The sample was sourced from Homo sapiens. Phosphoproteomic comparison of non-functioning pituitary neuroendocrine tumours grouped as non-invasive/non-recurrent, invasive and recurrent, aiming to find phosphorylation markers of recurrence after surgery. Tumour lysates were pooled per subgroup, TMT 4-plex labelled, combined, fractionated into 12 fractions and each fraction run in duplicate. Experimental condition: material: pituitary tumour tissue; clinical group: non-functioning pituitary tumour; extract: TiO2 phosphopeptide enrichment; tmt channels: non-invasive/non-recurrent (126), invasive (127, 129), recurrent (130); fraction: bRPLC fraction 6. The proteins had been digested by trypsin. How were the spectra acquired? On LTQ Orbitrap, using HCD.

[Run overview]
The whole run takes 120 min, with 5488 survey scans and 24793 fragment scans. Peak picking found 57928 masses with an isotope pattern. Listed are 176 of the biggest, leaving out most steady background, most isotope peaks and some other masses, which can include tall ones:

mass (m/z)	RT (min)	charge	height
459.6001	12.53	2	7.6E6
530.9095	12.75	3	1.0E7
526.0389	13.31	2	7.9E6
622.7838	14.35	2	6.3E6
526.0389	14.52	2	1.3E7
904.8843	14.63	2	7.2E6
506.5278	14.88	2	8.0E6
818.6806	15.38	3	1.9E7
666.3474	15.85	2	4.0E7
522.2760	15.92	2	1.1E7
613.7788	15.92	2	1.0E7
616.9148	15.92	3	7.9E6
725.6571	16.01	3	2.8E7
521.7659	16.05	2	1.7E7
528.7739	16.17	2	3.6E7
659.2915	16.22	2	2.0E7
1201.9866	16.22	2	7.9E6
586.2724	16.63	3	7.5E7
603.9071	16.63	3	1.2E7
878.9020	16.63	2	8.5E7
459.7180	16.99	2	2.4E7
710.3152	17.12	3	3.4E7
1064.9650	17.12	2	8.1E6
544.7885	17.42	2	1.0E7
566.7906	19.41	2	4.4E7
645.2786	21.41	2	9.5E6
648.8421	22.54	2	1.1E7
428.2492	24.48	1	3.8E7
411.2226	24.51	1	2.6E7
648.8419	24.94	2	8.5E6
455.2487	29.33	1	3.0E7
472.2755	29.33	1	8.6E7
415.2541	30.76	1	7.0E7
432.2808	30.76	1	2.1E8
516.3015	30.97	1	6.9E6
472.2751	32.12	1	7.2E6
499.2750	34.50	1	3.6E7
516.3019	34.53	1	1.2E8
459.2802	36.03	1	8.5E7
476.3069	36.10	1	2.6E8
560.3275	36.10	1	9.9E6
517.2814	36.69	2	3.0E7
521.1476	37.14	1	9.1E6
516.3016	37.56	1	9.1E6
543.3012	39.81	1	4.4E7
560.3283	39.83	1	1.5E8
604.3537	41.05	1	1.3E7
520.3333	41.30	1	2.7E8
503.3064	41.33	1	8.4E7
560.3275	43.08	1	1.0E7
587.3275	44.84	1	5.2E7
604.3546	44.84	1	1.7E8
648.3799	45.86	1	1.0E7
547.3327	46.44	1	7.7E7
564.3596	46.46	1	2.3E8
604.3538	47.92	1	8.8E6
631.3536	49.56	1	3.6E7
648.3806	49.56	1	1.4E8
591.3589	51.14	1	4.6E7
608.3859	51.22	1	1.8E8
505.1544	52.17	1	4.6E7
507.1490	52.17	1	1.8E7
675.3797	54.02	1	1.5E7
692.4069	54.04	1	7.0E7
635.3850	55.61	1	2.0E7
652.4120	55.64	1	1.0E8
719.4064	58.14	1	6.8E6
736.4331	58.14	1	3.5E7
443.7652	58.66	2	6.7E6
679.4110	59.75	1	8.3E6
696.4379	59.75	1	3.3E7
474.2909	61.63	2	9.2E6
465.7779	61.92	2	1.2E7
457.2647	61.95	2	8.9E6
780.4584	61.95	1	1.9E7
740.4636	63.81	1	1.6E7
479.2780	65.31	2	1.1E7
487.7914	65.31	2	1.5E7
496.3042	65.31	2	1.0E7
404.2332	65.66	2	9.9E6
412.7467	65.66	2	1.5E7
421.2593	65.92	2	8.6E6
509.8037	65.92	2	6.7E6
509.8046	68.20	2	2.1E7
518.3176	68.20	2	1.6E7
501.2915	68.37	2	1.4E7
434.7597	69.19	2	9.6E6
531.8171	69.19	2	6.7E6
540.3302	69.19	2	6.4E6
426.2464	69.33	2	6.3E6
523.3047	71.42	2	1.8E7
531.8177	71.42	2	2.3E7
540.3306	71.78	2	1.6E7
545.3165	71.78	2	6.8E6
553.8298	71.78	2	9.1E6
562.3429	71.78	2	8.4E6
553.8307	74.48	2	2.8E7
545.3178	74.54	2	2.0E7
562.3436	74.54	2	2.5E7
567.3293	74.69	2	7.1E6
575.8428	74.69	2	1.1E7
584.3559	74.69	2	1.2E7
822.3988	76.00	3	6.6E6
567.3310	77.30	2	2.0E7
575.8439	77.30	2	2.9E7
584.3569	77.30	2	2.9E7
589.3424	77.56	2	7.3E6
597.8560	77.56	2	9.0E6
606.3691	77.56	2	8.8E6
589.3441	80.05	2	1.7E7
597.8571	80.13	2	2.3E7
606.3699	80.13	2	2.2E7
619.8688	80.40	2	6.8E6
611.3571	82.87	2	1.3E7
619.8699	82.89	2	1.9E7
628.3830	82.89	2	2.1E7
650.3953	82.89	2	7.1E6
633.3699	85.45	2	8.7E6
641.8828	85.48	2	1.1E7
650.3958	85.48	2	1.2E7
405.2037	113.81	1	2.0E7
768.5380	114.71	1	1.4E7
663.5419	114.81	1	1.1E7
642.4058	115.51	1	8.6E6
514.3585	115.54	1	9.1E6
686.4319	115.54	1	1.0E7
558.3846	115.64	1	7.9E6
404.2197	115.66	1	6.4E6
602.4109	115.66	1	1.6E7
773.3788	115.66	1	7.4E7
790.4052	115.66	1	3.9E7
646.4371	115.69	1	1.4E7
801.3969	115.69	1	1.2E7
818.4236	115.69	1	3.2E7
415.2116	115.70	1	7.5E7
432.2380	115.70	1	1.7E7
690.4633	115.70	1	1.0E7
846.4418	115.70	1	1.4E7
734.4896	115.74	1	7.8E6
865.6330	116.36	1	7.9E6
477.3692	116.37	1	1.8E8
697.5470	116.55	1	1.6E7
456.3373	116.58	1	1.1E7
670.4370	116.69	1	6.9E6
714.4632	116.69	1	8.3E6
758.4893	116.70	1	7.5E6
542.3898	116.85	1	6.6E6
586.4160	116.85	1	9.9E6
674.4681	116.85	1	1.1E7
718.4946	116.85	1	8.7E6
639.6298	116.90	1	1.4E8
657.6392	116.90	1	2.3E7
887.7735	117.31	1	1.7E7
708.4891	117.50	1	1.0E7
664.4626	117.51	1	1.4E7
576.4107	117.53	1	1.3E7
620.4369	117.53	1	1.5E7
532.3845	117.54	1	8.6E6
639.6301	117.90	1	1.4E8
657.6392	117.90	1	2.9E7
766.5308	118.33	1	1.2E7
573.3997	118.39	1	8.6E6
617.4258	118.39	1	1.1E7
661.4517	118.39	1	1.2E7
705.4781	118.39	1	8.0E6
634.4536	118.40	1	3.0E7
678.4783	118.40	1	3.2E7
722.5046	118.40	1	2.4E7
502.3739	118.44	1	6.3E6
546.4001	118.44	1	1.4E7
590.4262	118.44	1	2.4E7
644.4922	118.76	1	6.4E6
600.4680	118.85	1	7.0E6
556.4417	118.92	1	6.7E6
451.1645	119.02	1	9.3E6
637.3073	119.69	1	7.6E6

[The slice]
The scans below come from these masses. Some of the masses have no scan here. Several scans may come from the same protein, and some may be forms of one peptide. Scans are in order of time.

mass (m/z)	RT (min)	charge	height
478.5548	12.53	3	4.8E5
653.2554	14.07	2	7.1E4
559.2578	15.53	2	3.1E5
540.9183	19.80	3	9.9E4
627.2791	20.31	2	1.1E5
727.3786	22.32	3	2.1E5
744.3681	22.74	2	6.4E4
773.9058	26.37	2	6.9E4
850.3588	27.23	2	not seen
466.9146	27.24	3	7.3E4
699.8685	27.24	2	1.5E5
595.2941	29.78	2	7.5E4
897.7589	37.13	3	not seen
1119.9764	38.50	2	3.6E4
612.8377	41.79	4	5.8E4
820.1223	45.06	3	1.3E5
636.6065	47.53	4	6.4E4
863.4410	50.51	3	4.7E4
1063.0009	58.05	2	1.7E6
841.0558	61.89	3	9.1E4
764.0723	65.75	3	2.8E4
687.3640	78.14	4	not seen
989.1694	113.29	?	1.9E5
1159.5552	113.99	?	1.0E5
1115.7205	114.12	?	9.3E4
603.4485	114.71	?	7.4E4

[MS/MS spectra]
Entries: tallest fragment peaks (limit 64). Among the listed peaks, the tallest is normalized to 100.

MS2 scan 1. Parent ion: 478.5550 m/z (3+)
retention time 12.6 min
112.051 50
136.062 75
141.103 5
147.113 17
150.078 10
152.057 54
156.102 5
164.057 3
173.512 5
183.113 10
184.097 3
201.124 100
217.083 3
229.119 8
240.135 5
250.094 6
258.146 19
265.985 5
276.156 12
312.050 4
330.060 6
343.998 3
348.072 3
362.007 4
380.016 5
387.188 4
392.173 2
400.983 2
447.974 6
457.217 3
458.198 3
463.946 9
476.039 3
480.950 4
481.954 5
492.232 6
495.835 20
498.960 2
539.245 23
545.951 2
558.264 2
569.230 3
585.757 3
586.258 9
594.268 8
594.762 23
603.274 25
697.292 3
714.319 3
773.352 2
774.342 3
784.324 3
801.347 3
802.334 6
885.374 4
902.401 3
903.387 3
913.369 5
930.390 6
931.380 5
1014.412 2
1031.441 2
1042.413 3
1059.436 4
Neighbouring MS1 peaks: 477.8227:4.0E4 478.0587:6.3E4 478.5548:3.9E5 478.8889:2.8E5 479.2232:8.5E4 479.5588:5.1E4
Peak labels: none
Interpretation: [TMT6plex]-GLSES[Phospho]EEAFR, 55%; else [TMT6plex]-GLS[Phospho]ESEEAFR, 5%
The site of the modification is ambiguous.

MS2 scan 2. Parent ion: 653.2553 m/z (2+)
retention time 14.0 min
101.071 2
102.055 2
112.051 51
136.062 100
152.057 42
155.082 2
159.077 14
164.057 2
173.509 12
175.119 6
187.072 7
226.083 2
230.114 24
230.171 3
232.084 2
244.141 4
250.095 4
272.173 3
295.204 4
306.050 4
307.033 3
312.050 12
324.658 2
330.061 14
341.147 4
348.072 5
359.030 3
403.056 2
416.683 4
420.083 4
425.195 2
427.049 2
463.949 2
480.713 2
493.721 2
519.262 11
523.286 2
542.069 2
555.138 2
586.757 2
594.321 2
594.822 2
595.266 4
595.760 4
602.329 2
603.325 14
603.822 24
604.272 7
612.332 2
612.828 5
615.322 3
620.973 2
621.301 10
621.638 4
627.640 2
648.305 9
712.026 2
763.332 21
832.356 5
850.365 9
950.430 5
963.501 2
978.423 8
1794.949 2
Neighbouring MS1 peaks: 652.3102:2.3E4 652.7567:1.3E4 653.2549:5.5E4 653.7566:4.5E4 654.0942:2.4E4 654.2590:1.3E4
Peak labels:
| m/z | ion |
|---|---|
| 101.07 | Imm-Q |
| 102.06 | Imm-E |
| 159.08 | y2-H3PO4 |
| 230.11 | y3-H3PO4 |
| 230.17 | cleaved tag |
| 519.26 | b3 |
| 604.27 | precursor-H3PO4++ |
| 648.31 | b4 |
| 763.33 | b5 |
| 832.36 | b6-H2O |
| 850.37 | b6 |
| 950.43 | a7 |
| 978.42 | b7 |
Interpretation: [TMT6plex]-SSDEDSQAT[Phospho]G, 98%

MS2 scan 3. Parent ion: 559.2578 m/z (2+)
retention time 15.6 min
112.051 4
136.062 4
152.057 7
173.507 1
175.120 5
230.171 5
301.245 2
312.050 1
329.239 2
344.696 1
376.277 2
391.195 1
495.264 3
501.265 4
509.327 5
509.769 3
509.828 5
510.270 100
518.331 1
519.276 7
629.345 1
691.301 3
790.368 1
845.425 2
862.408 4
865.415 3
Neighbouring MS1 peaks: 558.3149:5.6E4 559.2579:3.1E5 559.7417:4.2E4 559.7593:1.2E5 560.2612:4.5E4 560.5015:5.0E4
Peak labels:
| m/z | ion |
|---|---|
| 175.12 | y1 |
| 230.17 | cleaved tag |
| 301.25 | a1 |
| 329.24 | b1 |
| 391.20 | y3 |
| 510.27 | precursor-H3PO4++ |
| 629.35 | b5-H3PO4 |
| 691.30 | y7-H3PO4 |
| 845.43 | b7-H3PO4 |
Interpretation: [TMT6plex]-VSSGS[Phospho]SER, 35%; else [TMT6plex]-VS[Phospho]SGSSER, 30%; else [TMT6plex]-VSS[Phospho]GSSER, 25%
The site of the modification is ambiguous.

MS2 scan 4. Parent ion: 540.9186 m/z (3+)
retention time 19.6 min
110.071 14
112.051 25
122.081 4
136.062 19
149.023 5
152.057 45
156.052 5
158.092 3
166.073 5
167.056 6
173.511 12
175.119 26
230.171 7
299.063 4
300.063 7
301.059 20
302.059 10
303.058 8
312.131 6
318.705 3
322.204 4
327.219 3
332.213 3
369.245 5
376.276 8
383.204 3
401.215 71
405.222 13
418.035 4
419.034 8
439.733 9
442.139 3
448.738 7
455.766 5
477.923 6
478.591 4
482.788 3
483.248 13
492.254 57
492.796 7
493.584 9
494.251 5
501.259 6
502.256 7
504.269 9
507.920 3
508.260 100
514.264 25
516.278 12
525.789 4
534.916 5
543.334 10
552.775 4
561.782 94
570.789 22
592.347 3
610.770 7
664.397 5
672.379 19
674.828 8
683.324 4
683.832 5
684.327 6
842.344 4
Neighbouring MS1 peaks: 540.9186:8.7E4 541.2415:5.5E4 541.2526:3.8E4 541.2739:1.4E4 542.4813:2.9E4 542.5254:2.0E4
Peak labels:
| m/z | ion |
|---|---|
| 158.09 | y1-NH3 |
| 175.12 | y1 |
| 230.17 | cleaved tag |
| 332.21 | b4-H2O++ |
| 383.20 | y3-H2O |
| 401.22 | y3 |
| 504.27 | b7-H3PO4++ |
| 508.26 | precursor-H3PO4+++ |
| 534.92 | precursor-H2O+++ |
| 561.78 | b8-H3PO4++ |
| 610.77 | b8++ |
| 664.40 | b4-NH3 |
| 674.83 | b10-H3PO4++ |
| 842.34 | y7-H3PO4 |
Interpretation: [TMT6plex]-RPPTPC[Carbamidomethyl]S[Phospho]DPER, 75%; else [TMT6plex]-RPPT[Phospho]PC[Carbamidomethyl]SDPER, 15%
The site of the modification is ambiguous.

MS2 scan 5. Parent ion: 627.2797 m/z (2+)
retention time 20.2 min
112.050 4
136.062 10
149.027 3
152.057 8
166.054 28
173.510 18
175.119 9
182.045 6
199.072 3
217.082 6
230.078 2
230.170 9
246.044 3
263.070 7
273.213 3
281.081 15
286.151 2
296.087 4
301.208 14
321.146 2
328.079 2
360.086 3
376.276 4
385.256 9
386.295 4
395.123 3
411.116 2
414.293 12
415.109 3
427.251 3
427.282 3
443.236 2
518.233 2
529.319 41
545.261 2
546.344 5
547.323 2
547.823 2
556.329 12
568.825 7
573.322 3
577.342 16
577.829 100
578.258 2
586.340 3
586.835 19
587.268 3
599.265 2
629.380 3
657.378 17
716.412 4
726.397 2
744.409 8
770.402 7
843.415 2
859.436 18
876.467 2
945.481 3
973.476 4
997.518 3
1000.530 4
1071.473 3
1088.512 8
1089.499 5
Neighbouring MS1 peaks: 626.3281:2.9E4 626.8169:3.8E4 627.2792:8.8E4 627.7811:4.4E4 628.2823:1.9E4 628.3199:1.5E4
Peak labels:
| m/z | ion |
|---|---|
| 166.05 | y1 |
| 217.08 | y2-CH4SO |
| 230.17 | cleaved tag |
| 263.07 | y2-H2O |
| 273.21 | a1 |
| 281.08 | y2 |
| 301.21 | b1 |
| 386.30 | a2 |
| 395.12 | y3 |
| 414.29 | b2 |
| 529.32 | b3 |
| 629.38 | a4 |
| 657.38 | b4 |
| 716.41 | a5 |
| 726.40 | b5-H2O |
| 744.41 | b5 |
| 859.44 | b6 |
| 945.48 | a7 |
| 973.48 | b7 |
| 1071.47 | b8-NH3 |
| 1088.51 | b8 |
Interpretation: [TMT6plex]-ALDQSDNDM[Oxidation], 99%

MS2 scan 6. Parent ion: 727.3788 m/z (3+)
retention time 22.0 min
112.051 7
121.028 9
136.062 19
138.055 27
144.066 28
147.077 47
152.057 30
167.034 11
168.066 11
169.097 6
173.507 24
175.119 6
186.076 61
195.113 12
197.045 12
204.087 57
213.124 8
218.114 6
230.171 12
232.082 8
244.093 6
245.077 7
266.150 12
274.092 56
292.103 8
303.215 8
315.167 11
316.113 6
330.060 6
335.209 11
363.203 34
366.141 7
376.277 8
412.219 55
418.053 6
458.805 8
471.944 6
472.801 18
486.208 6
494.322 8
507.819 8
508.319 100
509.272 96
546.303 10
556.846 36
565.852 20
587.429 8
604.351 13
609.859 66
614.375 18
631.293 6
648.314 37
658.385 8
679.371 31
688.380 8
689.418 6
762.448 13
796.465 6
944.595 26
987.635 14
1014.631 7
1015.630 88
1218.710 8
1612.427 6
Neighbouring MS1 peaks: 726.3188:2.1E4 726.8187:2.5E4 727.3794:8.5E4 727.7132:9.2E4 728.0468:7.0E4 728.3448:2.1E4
Peak labels:
| m/z | ion |
|---|---|
| 138.06 | HexNAc fragment |
| 144.07 | HexNAc fragment |
| 147.08 | y1 |
| 168.07 | HexNAc-2H2O |
| 169.10 | int AP |
| 186.08 | HexNAc-H2O |
| 195.11 | int PP |
| 204.09 | HexNAc |
| 218.11 | y2 |
| 230.17 | cleaved tag |
| 266.15 | int APP |
| 274.09 | NeuAc-H2O |
| 292.10 | NeuAc |
| 315.17 | y3 |
| 363.20 | int APPP |
| 366.14 | HexHexNAc |
| 412.22 | y4 |
| 472.80 | b6++ |
| 508.32 | b7++ |
| 509.27 | y5 |
| 556.85 | b8++ |
| 587.43 | b1 |
| 689.42 | b11++ |
| 762.45 | Y0++ |
| 944.60 | b6 |
| 987.64 | a7 |
| 1015.63 | b7 |
Interpretation: [TMT6plex]-K[TMT6plex]AAGS[Glycan:O-HexNAc1Hex1NeuAc1]AAPPPAQ, 90%

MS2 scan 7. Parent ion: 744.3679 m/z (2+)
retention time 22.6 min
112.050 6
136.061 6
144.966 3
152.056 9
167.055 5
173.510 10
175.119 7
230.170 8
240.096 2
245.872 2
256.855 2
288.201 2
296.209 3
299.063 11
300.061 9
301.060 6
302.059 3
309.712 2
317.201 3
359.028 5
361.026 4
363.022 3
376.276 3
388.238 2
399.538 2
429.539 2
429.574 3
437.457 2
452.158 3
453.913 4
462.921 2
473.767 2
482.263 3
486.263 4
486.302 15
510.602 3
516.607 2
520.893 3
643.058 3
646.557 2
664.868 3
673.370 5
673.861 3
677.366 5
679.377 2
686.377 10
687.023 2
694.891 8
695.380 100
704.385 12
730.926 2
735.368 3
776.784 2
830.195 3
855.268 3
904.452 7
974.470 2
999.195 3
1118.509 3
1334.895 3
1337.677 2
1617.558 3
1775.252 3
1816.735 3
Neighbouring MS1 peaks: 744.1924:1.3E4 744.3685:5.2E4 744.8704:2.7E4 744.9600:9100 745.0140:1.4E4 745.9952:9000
Peak labels:
| m/z | ion |
|---|---|
| 175.12 | y1 |
| 230.17 | cleaved tag |
| 288.20 | y2 |
| 317.20 | b1 |
| 388.24 | b2 |
| 486.30 | y4 |
| 677.37 | b5 |
| 695.38 | precursor-H3PO4++ |
| 735.37 | precursor-H2O++ |
| 904.45 | b8-H3PO4 |
Interpretation: [TMT6plex]-SATSTSAS[Phospho]PTLR, 85%; else [TMT6plex]-SATSTS[Phospho]ASPTLR, 10%
The site of the modification is ambiguous.

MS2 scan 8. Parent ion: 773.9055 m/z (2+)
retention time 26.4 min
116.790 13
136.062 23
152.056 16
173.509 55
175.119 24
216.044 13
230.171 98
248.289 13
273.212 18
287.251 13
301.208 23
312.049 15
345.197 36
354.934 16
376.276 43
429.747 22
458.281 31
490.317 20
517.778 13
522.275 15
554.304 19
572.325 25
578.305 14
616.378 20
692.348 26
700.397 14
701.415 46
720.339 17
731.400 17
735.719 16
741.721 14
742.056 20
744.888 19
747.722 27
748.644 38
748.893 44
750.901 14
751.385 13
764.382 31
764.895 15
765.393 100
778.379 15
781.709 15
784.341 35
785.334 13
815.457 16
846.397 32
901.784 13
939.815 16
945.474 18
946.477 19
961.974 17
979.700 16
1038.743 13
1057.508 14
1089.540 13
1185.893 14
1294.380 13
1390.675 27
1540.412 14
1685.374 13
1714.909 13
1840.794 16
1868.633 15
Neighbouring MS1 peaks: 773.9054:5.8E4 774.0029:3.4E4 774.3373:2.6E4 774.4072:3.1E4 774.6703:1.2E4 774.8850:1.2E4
Peak labels:
| m/z | ion |
|---|---|
| 230.17 | cleaved tag |
| 345.20 | b1 |
| 376.28 | y1 |
| 458.28 | b2 |
| 490.32 | y2 |
| 572.33 | b3 |
| 701.42 | y4 |
| 764.90 | precursor-H2O++ |
| 765.39 | precursor-NH3++ |
| 815.46 | y5 |
| 846.40 | b5 |
| 1089.54 | y7 |
Interpretation: [TMT6plex]-DLNC[Carbamidomethyl]NPNNK[TMT6plex], 99%

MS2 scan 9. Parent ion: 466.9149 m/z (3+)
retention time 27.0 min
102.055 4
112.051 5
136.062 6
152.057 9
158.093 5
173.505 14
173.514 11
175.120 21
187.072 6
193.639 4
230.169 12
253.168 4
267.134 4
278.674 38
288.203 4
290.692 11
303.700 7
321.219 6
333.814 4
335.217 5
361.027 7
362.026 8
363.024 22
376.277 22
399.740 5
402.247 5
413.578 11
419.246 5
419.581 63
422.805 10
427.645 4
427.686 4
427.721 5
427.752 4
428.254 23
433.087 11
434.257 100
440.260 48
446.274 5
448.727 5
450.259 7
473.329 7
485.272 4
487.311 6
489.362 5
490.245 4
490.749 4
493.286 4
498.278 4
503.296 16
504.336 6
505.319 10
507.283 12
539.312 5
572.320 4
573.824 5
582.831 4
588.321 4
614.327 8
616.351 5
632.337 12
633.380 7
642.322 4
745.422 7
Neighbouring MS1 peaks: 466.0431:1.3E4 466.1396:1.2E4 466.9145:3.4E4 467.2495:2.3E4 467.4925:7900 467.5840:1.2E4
Peak labels:
| m/z | ion |
|---|---|
| 102.06 | Imm-E |
| 158.09 | y1-NH3 |
| 175.12 | y1 |
| 193.64 | b1++ |
| 230.17 | cleaved tag |
| 278.67 | b3-H3PO4++ |
| 288.20 | y2 |
| 335.22 | b4-H3PO4++ |
| 399.74 | b5-H3PO4++ |
| 402.25 | y3 |
| 434.26 | precursor-H3PO4+++ |
| 448.73 | b5++ |
| 450.26 | b6-H3PO4++ |
| 490.25 | b6-H2O++ |
| 490.75 | b6-H2O++ isotope |
| 503.30 | y4 |
| 507.28 | b7-H3PO4++ |
| 614.33 | y5-H2O |
| 632.34 | y5 |
| 745.42 | y6 |
Interpretation: [TMT6plex]-RTS[Phospho]IETNIR, 95%; else [TMT6plex]-RT[Phospho]SIETNIR, 5%
The site of the modification is ambiguous.

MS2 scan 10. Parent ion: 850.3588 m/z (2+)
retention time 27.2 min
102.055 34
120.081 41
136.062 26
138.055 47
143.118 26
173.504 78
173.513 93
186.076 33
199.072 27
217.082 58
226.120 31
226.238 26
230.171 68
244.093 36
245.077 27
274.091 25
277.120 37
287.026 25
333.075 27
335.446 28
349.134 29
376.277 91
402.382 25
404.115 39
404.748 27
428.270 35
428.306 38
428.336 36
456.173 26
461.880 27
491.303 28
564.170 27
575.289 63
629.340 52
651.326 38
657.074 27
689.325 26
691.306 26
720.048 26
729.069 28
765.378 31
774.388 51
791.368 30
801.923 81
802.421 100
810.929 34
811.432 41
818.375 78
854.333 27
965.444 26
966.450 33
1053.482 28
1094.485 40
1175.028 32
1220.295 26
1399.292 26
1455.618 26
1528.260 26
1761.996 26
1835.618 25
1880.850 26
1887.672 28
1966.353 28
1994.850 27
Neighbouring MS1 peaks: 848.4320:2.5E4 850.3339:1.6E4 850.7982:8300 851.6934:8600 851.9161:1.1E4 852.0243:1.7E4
Peak labels:
| m/z | ion |
|---|---|
| 102.06 | Imm-E |
| 120.08 | Imm-F |
| 230.17 | cleaved tag |
| 244.09 | y2-H2O |
| 245.08 | y2-NH3 |
| 349.13 | y3 |
| 575.29 | b3 |
| 689.33 | b5 |
| 818.38 | b6 |
| 965.44 | b7 |
| 1094.49 | b8 |
Interpretation: [TMT6plex]-TEDGGEFEEGASEN, 90%

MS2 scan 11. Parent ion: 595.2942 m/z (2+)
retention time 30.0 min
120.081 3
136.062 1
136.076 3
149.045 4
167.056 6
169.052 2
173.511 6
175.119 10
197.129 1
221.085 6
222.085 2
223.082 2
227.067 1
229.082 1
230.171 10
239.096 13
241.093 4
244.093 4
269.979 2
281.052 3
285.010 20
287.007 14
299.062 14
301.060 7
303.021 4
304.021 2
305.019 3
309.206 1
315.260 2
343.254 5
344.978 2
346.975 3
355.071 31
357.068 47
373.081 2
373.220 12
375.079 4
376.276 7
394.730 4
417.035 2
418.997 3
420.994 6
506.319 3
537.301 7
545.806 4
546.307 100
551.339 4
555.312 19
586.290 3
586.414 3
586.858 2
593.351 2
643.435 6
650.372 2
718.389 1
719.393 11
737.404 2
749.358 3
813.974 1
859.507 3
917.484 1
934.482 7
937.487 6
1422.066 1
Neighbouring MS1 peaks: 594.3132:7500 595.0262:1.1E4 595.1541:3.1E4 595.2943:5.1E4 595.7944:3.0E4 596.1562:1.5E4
Peak labels:
| m/z | ion |
|---|---|
| 136.08 | Imm-Y |
| 175.12 | y1 |
| 230.17 | cleaved tag |
| 315.26 | a1 |
| 343.25 | b1 |
| 373.22 | y3 |
| 506.32 | b2 |
| 546.31 | precursor-H3PO4++ |
| 586.29 | precursor-H2O++ |
| 593.35 | b3 |
| 650.37 | b4 |
| 719.39 | b5-H3PO4 |
| 749.36 | y7-H3PO4 |
Interpretation: [TMT6plex]-LYSGS[Phospho]PTR, 95%

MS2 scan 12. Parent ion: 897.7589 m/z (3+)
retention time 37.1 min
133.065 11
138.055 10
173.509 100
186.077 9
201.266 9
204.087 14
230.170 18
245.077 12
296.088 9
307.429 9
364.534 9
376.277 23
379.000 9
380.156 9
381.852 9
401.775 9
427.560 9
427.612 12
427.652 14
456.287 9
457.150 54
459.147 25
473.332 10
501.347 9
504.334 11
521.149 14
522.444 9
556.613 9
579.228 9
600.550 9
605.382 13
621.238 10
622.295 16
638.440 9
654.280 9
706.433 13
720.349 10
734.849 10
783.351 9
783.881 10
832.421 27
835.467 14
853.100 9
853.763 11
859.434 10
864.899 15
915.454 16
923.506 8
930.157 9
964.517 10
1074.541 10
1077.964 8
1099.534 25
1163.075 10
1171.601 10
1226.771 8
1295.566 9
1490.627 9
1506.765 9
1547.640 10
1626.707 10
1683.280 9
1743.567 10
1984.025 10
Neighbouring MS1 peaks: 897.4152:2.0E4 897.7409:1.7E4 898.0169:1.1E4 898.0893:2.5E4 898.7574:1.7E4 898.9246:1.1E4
Peak labels:
| m/z | ion |
|---|---|
| 230.17 | cleaved tag |
| 376.28 | y1 |
| 504.33 | y2 |
| 605.38 | y3 |
| 706.43 | y4 |
| 835.47 | y5 |
| 915.45 | b6 |
| 964.52 | y6 |
| 1626.71 | b13 |
Interpretation: [TMT6plex]-LQEEGEASSTTS[Phospho]PTEETTQK[TMT6plex], 30%; else [TMT6plex]-LQEEGEASS[Phospho]TTSPTEETTQK[TMT6plex], 20%; else [TMT6plex]-LQEEGEAS[Phospho]STTSPTEETTQK[TMT6plex], 20%; else [TMT6plex]-LQEEGEASST[Phospho]TSPTEETTQK[TMT6plex], 10%
The site of the modification is ambiguous.

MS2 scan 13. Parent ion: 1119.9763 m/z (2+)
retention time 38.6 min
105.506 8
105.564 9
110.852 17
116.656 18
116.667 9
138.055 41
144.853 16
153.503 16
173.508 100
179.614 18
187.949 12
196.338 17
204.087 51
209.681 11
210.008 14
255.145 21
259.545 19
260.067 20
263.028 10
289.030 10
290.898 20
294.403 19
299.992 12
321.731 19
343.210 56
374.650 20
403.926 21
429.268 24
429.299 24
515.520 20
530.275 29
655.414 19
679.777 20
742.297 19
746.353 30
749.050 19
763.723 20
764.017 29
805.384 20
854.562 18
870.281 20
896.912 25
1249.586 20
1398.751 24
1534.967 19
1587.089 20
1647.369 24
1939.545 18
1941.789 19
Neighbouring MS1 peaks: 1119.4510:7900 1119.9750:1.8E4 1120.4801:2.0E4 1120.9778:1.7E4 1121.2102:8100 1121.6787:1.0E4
Peak labels:
| m/z | ion |
|---|---|
| 255.15 | y2-NH3 |
| 343.21 | y3 |
| 530.28 | b4 |
| 746.35 | b6 |
| 805.38 | y7 |
Interpretation: [TMT6plex]-GAGDTDEEGEEDAFEDAPR, 60%

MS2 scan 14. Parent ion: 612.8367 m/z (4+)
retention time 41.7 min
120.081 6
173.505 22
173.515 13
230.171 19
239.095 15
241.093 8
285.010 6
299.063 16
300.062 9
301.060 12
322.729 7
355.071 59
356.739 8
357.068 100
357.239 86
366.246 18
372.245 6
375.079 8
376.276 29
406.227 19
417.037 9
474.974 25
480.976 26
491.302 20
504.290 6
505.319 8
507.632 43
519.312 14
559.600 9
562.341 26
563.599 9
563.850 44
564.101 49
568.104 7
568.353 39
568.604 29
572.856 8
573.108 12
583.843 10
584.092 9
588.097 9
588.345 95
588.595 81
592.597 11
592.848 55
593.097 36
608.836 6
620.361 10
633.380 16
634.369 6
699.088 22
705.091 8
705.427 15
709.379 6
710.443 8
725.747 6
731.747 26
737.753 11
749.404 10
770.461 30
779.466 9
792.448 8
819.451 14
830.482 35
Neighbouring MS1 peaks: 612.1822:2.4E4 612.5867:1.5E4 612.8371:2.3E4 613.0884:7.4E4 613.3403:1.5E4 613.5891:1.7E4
Peak labels:
| m/z | ion |
|---|---|
| 230.17 | cleaved tag |
| 322.73 | b2++ |
| 357.24 | b3-H3PO4++ |
| 376.28 | y1 |
| 406.23 | b3++ |
| 504.29 | b5++ |
| 505.32 | y2 |
| 588.35 | precursor-H3PO4++++ |
| 588.60 | precursor-H3PO4++++ isotope |
| 770.46 | y10-H3PO4++ |
| 819.45 | y10++ |
| 830.48 | y5 |
Interpretation: [TMT6plex]-GK[TMT6plex]S[Phospho]PVSK[TMT6plex]S[Phospho]PVEEK[TMT6plex], 80%; else [TMT6plex]-GK[TMT6plex]S[Phospho]PVS[Phospho]K[TMT6plex]SPVEEK[TMT6plex], 15%
The site of the modification is ambiguous.

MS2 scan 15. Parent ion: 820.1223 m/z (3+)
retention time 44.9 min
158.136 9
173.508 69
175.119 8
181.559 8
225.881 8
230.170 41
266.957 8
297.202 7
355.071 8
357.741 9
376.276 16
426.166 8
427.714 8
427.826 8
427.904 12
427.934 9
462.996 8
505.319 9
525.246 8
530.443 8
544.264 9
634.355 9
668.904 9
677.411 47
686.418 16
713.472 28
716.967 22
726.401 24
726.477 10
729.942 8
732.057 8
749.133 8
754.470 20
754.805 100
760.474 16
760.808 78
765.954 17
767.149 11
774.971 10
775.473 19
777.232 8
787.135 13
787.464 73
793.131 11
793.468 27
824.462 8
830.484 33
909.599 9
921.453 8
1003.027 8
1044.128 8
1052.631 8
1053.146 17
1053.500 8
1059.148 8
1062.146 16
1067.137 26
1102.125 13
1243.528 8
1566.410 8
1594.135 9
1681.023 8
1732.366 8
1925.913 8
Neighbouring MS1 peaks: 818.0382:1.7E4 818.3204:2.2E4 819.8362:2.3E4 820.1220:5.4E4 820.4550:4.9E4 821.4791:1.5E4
Peak labels:
| m/z | ion |
|---|---|
| 230.17 | cleaved tag |
| 376.28 | y1 |
| 505.32 | y2 |
| 677.41 | y8-H3PO4++ |
| 713.47 | b3-H3PO4 |
| 726.40 | y8++ |
| 765.95 | b8-H3PO4++ |
| 775.47 | y10-H3PO4++ |
| 787.46 | precursor-H3PO4+++ |
| 824.46 | y10++ |
| 830.48 | y5 |
| 909.60 | b5-H3PO4 |
Interpretation: [TMT6plex]-GK[TMT6plex]S[Phospho]PVPK[TMT6plex]S[Phospho]PVEEK[TMT6plex], 99%

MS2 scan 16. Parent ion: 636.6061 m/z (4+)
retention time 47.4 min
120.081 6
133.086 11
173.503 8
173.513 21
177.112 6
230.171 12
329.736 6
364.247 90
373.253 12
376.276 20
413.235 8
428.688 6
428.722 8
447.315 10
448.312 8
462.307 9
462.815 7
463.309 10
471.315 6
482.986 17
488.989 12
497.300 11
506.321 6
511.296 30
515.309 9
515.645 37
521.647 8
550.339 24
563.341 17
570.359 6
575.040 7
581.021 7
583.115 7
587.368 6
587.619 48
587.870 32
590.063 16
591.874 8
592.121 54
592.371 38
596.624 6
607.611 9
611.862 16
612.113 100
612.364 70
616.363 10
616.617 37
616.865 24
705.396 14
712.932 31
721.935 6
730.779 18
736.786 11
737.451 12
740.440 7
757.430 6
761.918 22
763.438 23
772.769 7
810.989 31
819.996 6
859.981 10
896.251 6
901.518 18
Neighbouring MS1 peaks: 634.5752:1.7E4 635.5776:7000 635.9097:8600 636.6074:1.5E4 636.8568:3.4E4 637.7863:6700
Peak labels:
| m/z | ion |
|---|---|
| 230.17 | cleaved tag |
| 329.74 | b2++ |
| 364.25 | b3-H3PO4++ |
| 376.28 | y1 |
| 413.24 | b3++ |
| 447.32 | y2 |
| 462.31 | b5-H3PO4++ |
| 511.30 | b5++ |
| 612.11 | precursor-H3PO4++++ |
| 612.36 | precursor-H3PO4++++ isotope |
| 705.40 | y4 |
| 712.93 | y9-H3PO4++ |
| 761.92 | y9++ |
| 810.99 | y11-H3PO4++ |
| 859.98 | y11++ |
| 901.52 | y6 |
Interpretation: [TMT6plex]-AK[TMT6plex]S[Phospho]PVPK[TMT6plex]S[Phospho]PVEEAK[TMT6plex], 99%

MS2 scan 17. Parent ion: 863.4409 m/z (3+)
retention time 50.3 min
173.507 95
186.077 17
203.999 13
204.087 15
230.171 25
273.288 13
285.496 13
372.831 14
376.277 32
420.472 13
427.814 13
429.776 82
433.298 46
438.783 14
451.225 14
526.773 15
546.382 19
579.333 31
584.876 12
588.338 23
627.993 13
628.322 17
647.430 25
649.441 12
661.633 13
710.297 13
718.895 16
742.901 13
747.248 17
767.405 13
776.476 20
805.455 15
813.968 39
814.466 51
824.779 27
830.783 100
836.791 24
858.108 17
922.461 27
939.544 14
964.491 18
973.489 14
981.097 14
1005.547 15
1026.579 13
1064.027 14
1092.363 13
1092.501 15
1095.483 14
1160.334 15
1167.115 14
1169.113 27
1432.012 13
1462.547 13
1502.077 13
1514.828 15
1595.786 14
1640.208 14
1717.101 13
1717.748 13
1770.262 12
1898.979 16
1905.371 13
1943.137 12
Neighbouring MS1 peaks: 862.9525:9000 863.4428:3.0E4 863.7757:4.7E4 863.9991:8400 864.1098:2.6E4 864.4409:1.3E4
Peak labels:
| m/z | ion |
|---|---|
| 230.17 | cleaved tag |
| 376.28 | y1 |
| 429.78 | b4-H3PO4++ |
| 433.30 | y2 |
| 546.38 | y3 |
| 579.33 | b7-H3PO4++ |
| 628.32 | b7++ |
| 647.43 | y4 |
| 776.48 | y5 |
| 830.78 | precursor-H3PO4+++ |
| 922.46 | b13-H3PO4++ |
| 939.54 | y6 |
| 1026.58 | y7 |
Interpretation: [TMT6plex]-TTK[TMT6plex]S[Phospho]PSDSGYSYETIGK[TMT6plex], 80%; else [TMT6plex]-T[Phospho]TK[TMT6plex]SPSDSGYSYETIGK[TMT6plex], 5%; else [TMT6plex]-TTK[TMT6plex]SPS[Phospho]DSGYSYETIGK[TMT6plex], 5%
The site of the modification is ambiguous.

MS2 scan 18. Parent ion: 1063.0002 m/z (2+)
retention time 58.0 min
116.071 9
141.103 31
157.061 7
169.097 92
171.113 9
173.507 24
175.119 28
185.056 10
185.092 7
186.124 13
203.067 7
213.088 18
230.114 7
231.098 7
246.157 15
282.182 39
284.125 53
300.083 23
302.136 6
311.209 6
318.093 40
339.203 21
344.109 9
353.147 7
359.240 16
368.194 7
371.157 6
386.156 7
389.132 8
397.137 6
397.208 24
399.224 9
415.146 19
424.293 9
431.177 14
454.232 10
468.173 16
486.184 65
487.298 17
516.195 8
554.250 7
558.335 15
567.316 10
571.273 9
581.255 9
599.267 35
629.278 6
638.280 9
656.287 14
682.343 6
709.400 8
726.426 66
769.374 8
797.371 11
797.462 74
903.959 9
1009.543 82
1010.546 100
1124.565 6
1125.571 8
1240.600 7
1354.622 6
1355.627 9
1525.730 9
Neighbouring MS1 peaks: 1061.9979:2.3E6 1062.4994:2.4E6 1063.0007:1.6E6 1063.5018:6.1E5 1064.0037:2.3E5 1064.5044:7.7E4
Peak labels:
| m/z | ion |
|---|---|
| 175.12 | y1 |
| 246.16 | y2 |
| 359.24 | y3 |
| 487.30 | y5 |
| 558.34 | y6 |
| 682.34 | b4 |
| 769.37 | a5 |
| 797.37 | b5 |
Interpretation: [TMT6plex]-ALTS[Phospho]DLY[Phospho]APM[Oxidation]VAGALAR, 40%; else [TMT6plex]-ALT[Phospho]SDLY[Phospho]APM[Oxidation]VAGALAR, 20%
The site of the modification is ambiguous.

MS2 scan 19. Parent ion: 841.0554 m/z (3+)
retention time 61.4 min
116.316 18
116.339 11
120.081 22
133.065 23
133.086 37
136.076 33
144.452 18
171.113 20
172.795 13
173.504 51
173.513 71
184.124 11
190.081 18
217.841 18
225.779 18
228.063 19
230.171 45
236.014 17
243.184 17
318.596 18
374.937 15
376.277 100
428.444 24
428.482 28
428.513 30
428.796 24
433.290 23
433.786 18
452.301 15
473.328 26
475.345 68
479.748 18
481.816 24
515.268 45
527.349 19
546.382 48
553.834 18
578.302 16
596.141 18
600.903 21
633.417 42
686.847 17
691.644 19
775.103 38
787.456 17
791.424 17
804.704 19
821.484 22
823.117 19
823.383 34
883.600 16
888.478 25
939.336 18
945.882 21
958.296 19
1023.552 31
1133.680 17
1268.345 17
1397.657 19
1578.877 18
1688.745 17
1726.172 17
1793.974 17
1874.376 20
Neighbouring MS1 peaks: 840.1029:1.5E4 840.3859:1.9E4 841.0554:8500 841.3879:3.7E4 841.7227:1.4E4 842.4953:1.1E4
Peak labels:
| m/z | ion |
|---|---|
| 120.08 | Imm-F |
| 136.08 | Imm-Y |
| 230.17 | cleaved tag |
| 376.28 | y1 |
| 475.35 | y2 |
| 515.27 | b3-H3PO4 |
| 546.38 | y3 |
| 633.42 | y4 |
| 823.38 | b5 |
| 1023.55 | y8 |
Interpretation: [TMT6plex]-ESS[Phospho]PLYS[Phospho]PTFSDSTSAVK[TMT6plex], 75%; else [TMT6plex]-ES[Phospho]SPLYS[Phospho]PTFSDSTSAVK[TMT6plex], 15%
The site of the modification is ambiguous.

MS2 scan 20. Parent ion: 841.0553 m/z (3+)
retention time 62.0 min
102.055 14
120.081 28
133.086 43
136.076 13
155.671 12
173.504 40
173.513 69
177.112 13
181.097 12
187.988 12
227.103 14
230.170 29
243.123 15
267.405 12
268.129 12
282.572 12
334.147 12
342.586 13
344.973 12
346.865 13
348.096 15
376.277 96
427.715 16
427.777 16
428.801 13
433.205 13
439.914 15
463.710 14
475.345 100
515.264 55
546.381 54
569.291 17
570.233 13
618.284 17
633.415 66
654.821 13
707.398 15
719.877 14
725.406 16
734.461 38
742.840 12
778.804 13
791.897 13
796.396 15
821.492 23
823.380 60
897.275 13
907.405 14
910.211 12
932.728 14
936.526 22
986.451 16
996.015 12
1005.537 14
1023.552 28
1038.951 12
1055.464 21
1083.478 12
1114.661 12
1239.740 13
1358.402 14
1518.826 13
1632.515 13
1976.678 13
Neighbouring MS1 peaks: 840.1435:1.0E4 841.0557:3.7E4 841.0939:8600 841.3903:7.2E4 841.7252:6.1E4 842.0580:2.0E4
Peak labels:
| m/z | ion |
|---|---|
| 102.06 | Imm-E |
| 120.08 | Imm-F |
| 136.08 | Imm-Y |
| 230.17 | cleaved tag |
| 376.28 | y1 |
| 475.35 | y2 |
| 515.26 | b3-H3PO4 |
| 546.38 | y3 |
| 633.42 | y4 |
| 725.41 | b5-H3PO4 |
| 734.46 | y5 |
| 821.49 | y6 |
| 823.38 | b5 |
| 936.53 | y7 |
| 986.45 | b6 |
| 1005.54 | y8-H2O |
| 1023.55 | y8 |
| 1055.46 | b7-H3PO4 |
Interpretation: [TMT6plex]-ESS[Phospho]PLYS[Phospho]PTFSDSTSAVK[TMT6plex], 80%; else [TMT6plex]-ES[Phospho]SPLYS[Phospho]PTFSDSTSAVK[TMT6plex], 15%
The site of the modification is ambiguous.

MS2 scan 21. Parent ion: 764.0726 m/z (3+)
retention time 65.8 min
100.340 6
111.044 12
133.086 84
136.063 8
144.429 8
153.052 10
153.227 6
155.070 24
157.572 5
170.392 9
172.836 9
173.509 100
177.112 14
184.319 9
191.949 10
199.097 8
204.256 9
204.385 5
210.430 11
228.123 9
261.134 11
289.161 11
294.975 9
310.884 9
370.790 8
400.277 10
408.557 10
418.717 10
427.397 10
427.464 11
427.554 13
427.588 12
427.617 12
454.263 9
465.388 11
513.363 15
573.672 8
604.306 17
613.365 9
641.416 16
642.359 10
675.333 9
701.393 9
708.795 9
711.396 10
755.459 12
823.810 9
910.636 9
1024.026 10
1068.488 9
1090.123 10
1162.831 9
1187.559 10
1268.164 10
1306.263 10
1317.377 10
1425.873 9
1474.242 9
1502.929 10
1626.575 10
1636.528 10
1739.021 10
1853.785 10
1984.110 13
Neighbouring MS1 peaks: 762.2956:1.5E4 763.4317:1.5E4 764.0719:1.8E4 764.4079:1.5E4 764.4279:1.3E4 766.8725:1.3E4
Peak labels:
| m/z | ion |
|---|---|
| 289.16 | y2 |
| 400.28 | b2 |
| 513.36 | b3 |
| 604.31 | y5 |
| 641.42 | b4 |
| 755.46 | b5 |
Interpretation: [TMT6plex]-AVLQNTSQINQM[Oxidation]LSDLNR, 90%

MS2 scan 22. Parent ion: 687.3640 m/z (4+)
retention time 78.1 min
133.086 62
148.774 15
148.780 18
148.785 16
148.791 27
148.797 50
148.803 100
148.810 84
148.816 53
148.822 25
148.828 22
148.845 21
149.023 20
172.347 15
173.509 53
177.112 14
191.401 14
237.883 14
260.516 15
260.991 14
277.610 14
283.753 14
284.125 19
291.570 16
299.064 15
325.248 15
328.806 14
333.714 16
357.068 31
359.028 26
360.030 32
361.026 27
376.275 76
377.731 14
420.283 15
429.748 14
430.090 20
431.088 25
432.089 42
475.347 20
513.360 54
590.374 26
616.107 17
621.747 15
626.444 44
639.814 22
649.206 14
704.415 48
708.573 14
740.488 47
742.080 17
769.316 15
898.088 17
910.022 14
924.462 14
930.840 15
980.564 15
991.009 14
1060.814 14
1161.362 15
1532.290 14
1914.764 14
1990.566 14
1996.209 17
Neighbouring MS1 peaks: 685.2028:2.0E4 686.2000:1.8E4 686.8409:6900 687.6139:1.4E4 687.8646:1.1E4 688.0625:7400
Peak labels:
| m/z | ion |
|---|---|
| 376.28 | y1 |
| 475.35 | y2 |
| 513.36 | b3 |
| 590.37 | y3 |
| 626.44 | b4 |
| 704.42 | y4 |
| 740.49 | b5 |
Interpretation: [TMT6plex]-VIAINVDDPDAANYNDINDVK[TMT6plex], 90%

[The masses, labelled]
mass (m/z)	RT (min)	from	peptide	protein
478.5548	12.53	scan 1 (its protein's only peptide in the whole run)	[TMT6plex]-GLSES[Phospho]EEAFR (uncertain)	TBX4, if the peptide is right (rests on one peptide)
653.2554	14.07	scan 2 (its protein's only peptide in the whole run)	[TMT6plex]-SSDEDSQAT[Phospho]G	SLC23A2 (rests on one peptide)
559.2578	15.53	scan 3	[TMT6plex]-VSSGS[Phospho]SER (site uncertain)	GLYR1
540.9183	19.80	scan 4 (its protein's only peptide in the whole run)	[TMT6plex]-RPPTPC[Carbamidomethyl]S[Phospho]DPER (site uncertain)	HIRIP3 (rests on one peptide)
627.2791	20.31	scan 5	[TMT6plex]-ALDQSDNDM[Oxidation]	GLYR1
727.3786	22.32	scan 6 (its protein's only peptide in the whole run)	[TMT6plex]-K[TMT6plex]AAGS[Glycan:O-HexNAc1Hex1NeuAc1]AAPPPAQ	CALY (rests on one peptide)
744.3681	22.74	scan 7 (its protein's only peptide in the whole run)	[TMT6plex]-SATSTSAS[Phospho]PTLR (site uncertain)	DNAJC6 (rests on one peptide)
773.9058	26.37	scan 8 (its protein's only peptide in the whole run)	[TMT6plex]-DLNC[Carbamidomethyl]NPNNK[TMT6plex]	TBC1D4 (rests on one peptide)
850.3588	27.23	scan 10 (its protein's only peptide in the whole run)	[TMT6plex]-TEDGGEFEEGASEN	HTATSF1 (rests on one peptide)
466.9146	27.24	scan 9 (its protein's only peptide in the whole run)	[TMT6plex]-RTS[Phospho]IETNIR (site uncertain)	POU2F1 (or a close relative) (rests on one peptide)
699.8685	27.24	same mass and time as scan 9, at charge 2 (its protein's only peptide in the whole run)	[TMT6plex]-RTS[Phospho]IETNIR (site uncertain)	POU2F1 (or a close relative) (rests on one peptide)
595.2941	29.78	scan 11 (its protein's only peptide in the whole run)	[TMT6plex]-LYSGS[Phospho]PTR	WDR59 (rests on one peptide)
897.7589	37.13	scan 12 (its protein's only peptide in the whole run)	[TMT6plex]-LQEEGEASSTTS[Phospho]PTEETTQK[TMT6plex] (only a guess)	AR, if the peptide is right (rests on one peptide)
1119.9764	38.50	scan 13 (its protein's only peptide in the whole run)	[TMT6plex]-GAGDTDEEGEEDAFEDAPR (uncertain)	FMN2, if the peptide is right (rests on one peptide)
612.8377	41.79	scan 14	[TMT6plex]-GK[TMT6plex]S[Phospho]PVSK[TMT6plex]S[Phospho]PVEEK[TMT6plex] (site uncertain)	NEFM
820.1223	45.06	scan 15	[TMT6plex]-GK[TMT6plex]S[Phospho]PVPK[TMT6plex]S[Phospho]PVEEK[TMT6plex]	NEFM
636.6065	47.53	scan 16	[TMT6plex]-AK[TMT6plex]S[Phospho]PVPK[TMT6plex]S[Phospho]PVEEAK[TMT6plex]	NEFM
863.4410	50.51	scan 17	[TMT6plex]-TTK[TMT6plex]S[Phospho]PSDSGYSYETIGK[TMT6plex] (site uncertain)	MAP1B
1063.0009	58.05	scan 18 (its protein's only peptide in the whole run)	[TMT6plex]-ALTS[Phospho]DLY[Phospho]APM[Oxidation]VAGALAR (only a guess)	SLC25A39, if the peptide is right (rests on one peptide)
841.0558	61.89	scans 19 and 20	[TMT6plex]-ESS[Phospho]PLYS[Phospho]PTFSDSTSAVK[TMT6plex] (site uncertain)	MAP1B
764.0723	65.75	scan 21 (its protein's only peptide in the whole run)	[TMT6plex]-AVLQNTSQINQM[Oxidation]LSDLNR	RFX2 (or a close relative) (rests on one peptide)
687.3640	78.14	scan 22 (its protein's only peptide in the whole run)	[TMT6plex]-VIAINVDDPDAANYNDINDVK[TMT6plex]	PPA1 (rests on one peptide)
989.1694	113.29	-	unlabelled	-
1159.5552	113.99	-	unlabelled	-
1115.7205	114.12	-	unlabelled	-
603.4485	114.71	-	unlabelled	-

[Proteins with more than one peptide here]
- Scans 3 and 5: 2 peptides of Cytokine-like nuclear factor N-PAC (GLYR1, Q49A26). These scans cover residues 147-154 and 536-544 of its 553 residues.
- Scans 14, 15 and 16: 3 peptides of Neurofilament medium polypeptide (NEFM, P07197). These scans cover residues 626-638 and 665-691 of its 916 residues.
- Scans 17, 19 and 20: 2 peptides of Microtubule-associated protein 1B (MAP1B, P46821). These scans cover residues 1791-1808 and 1912-1928 of its 2468 residues.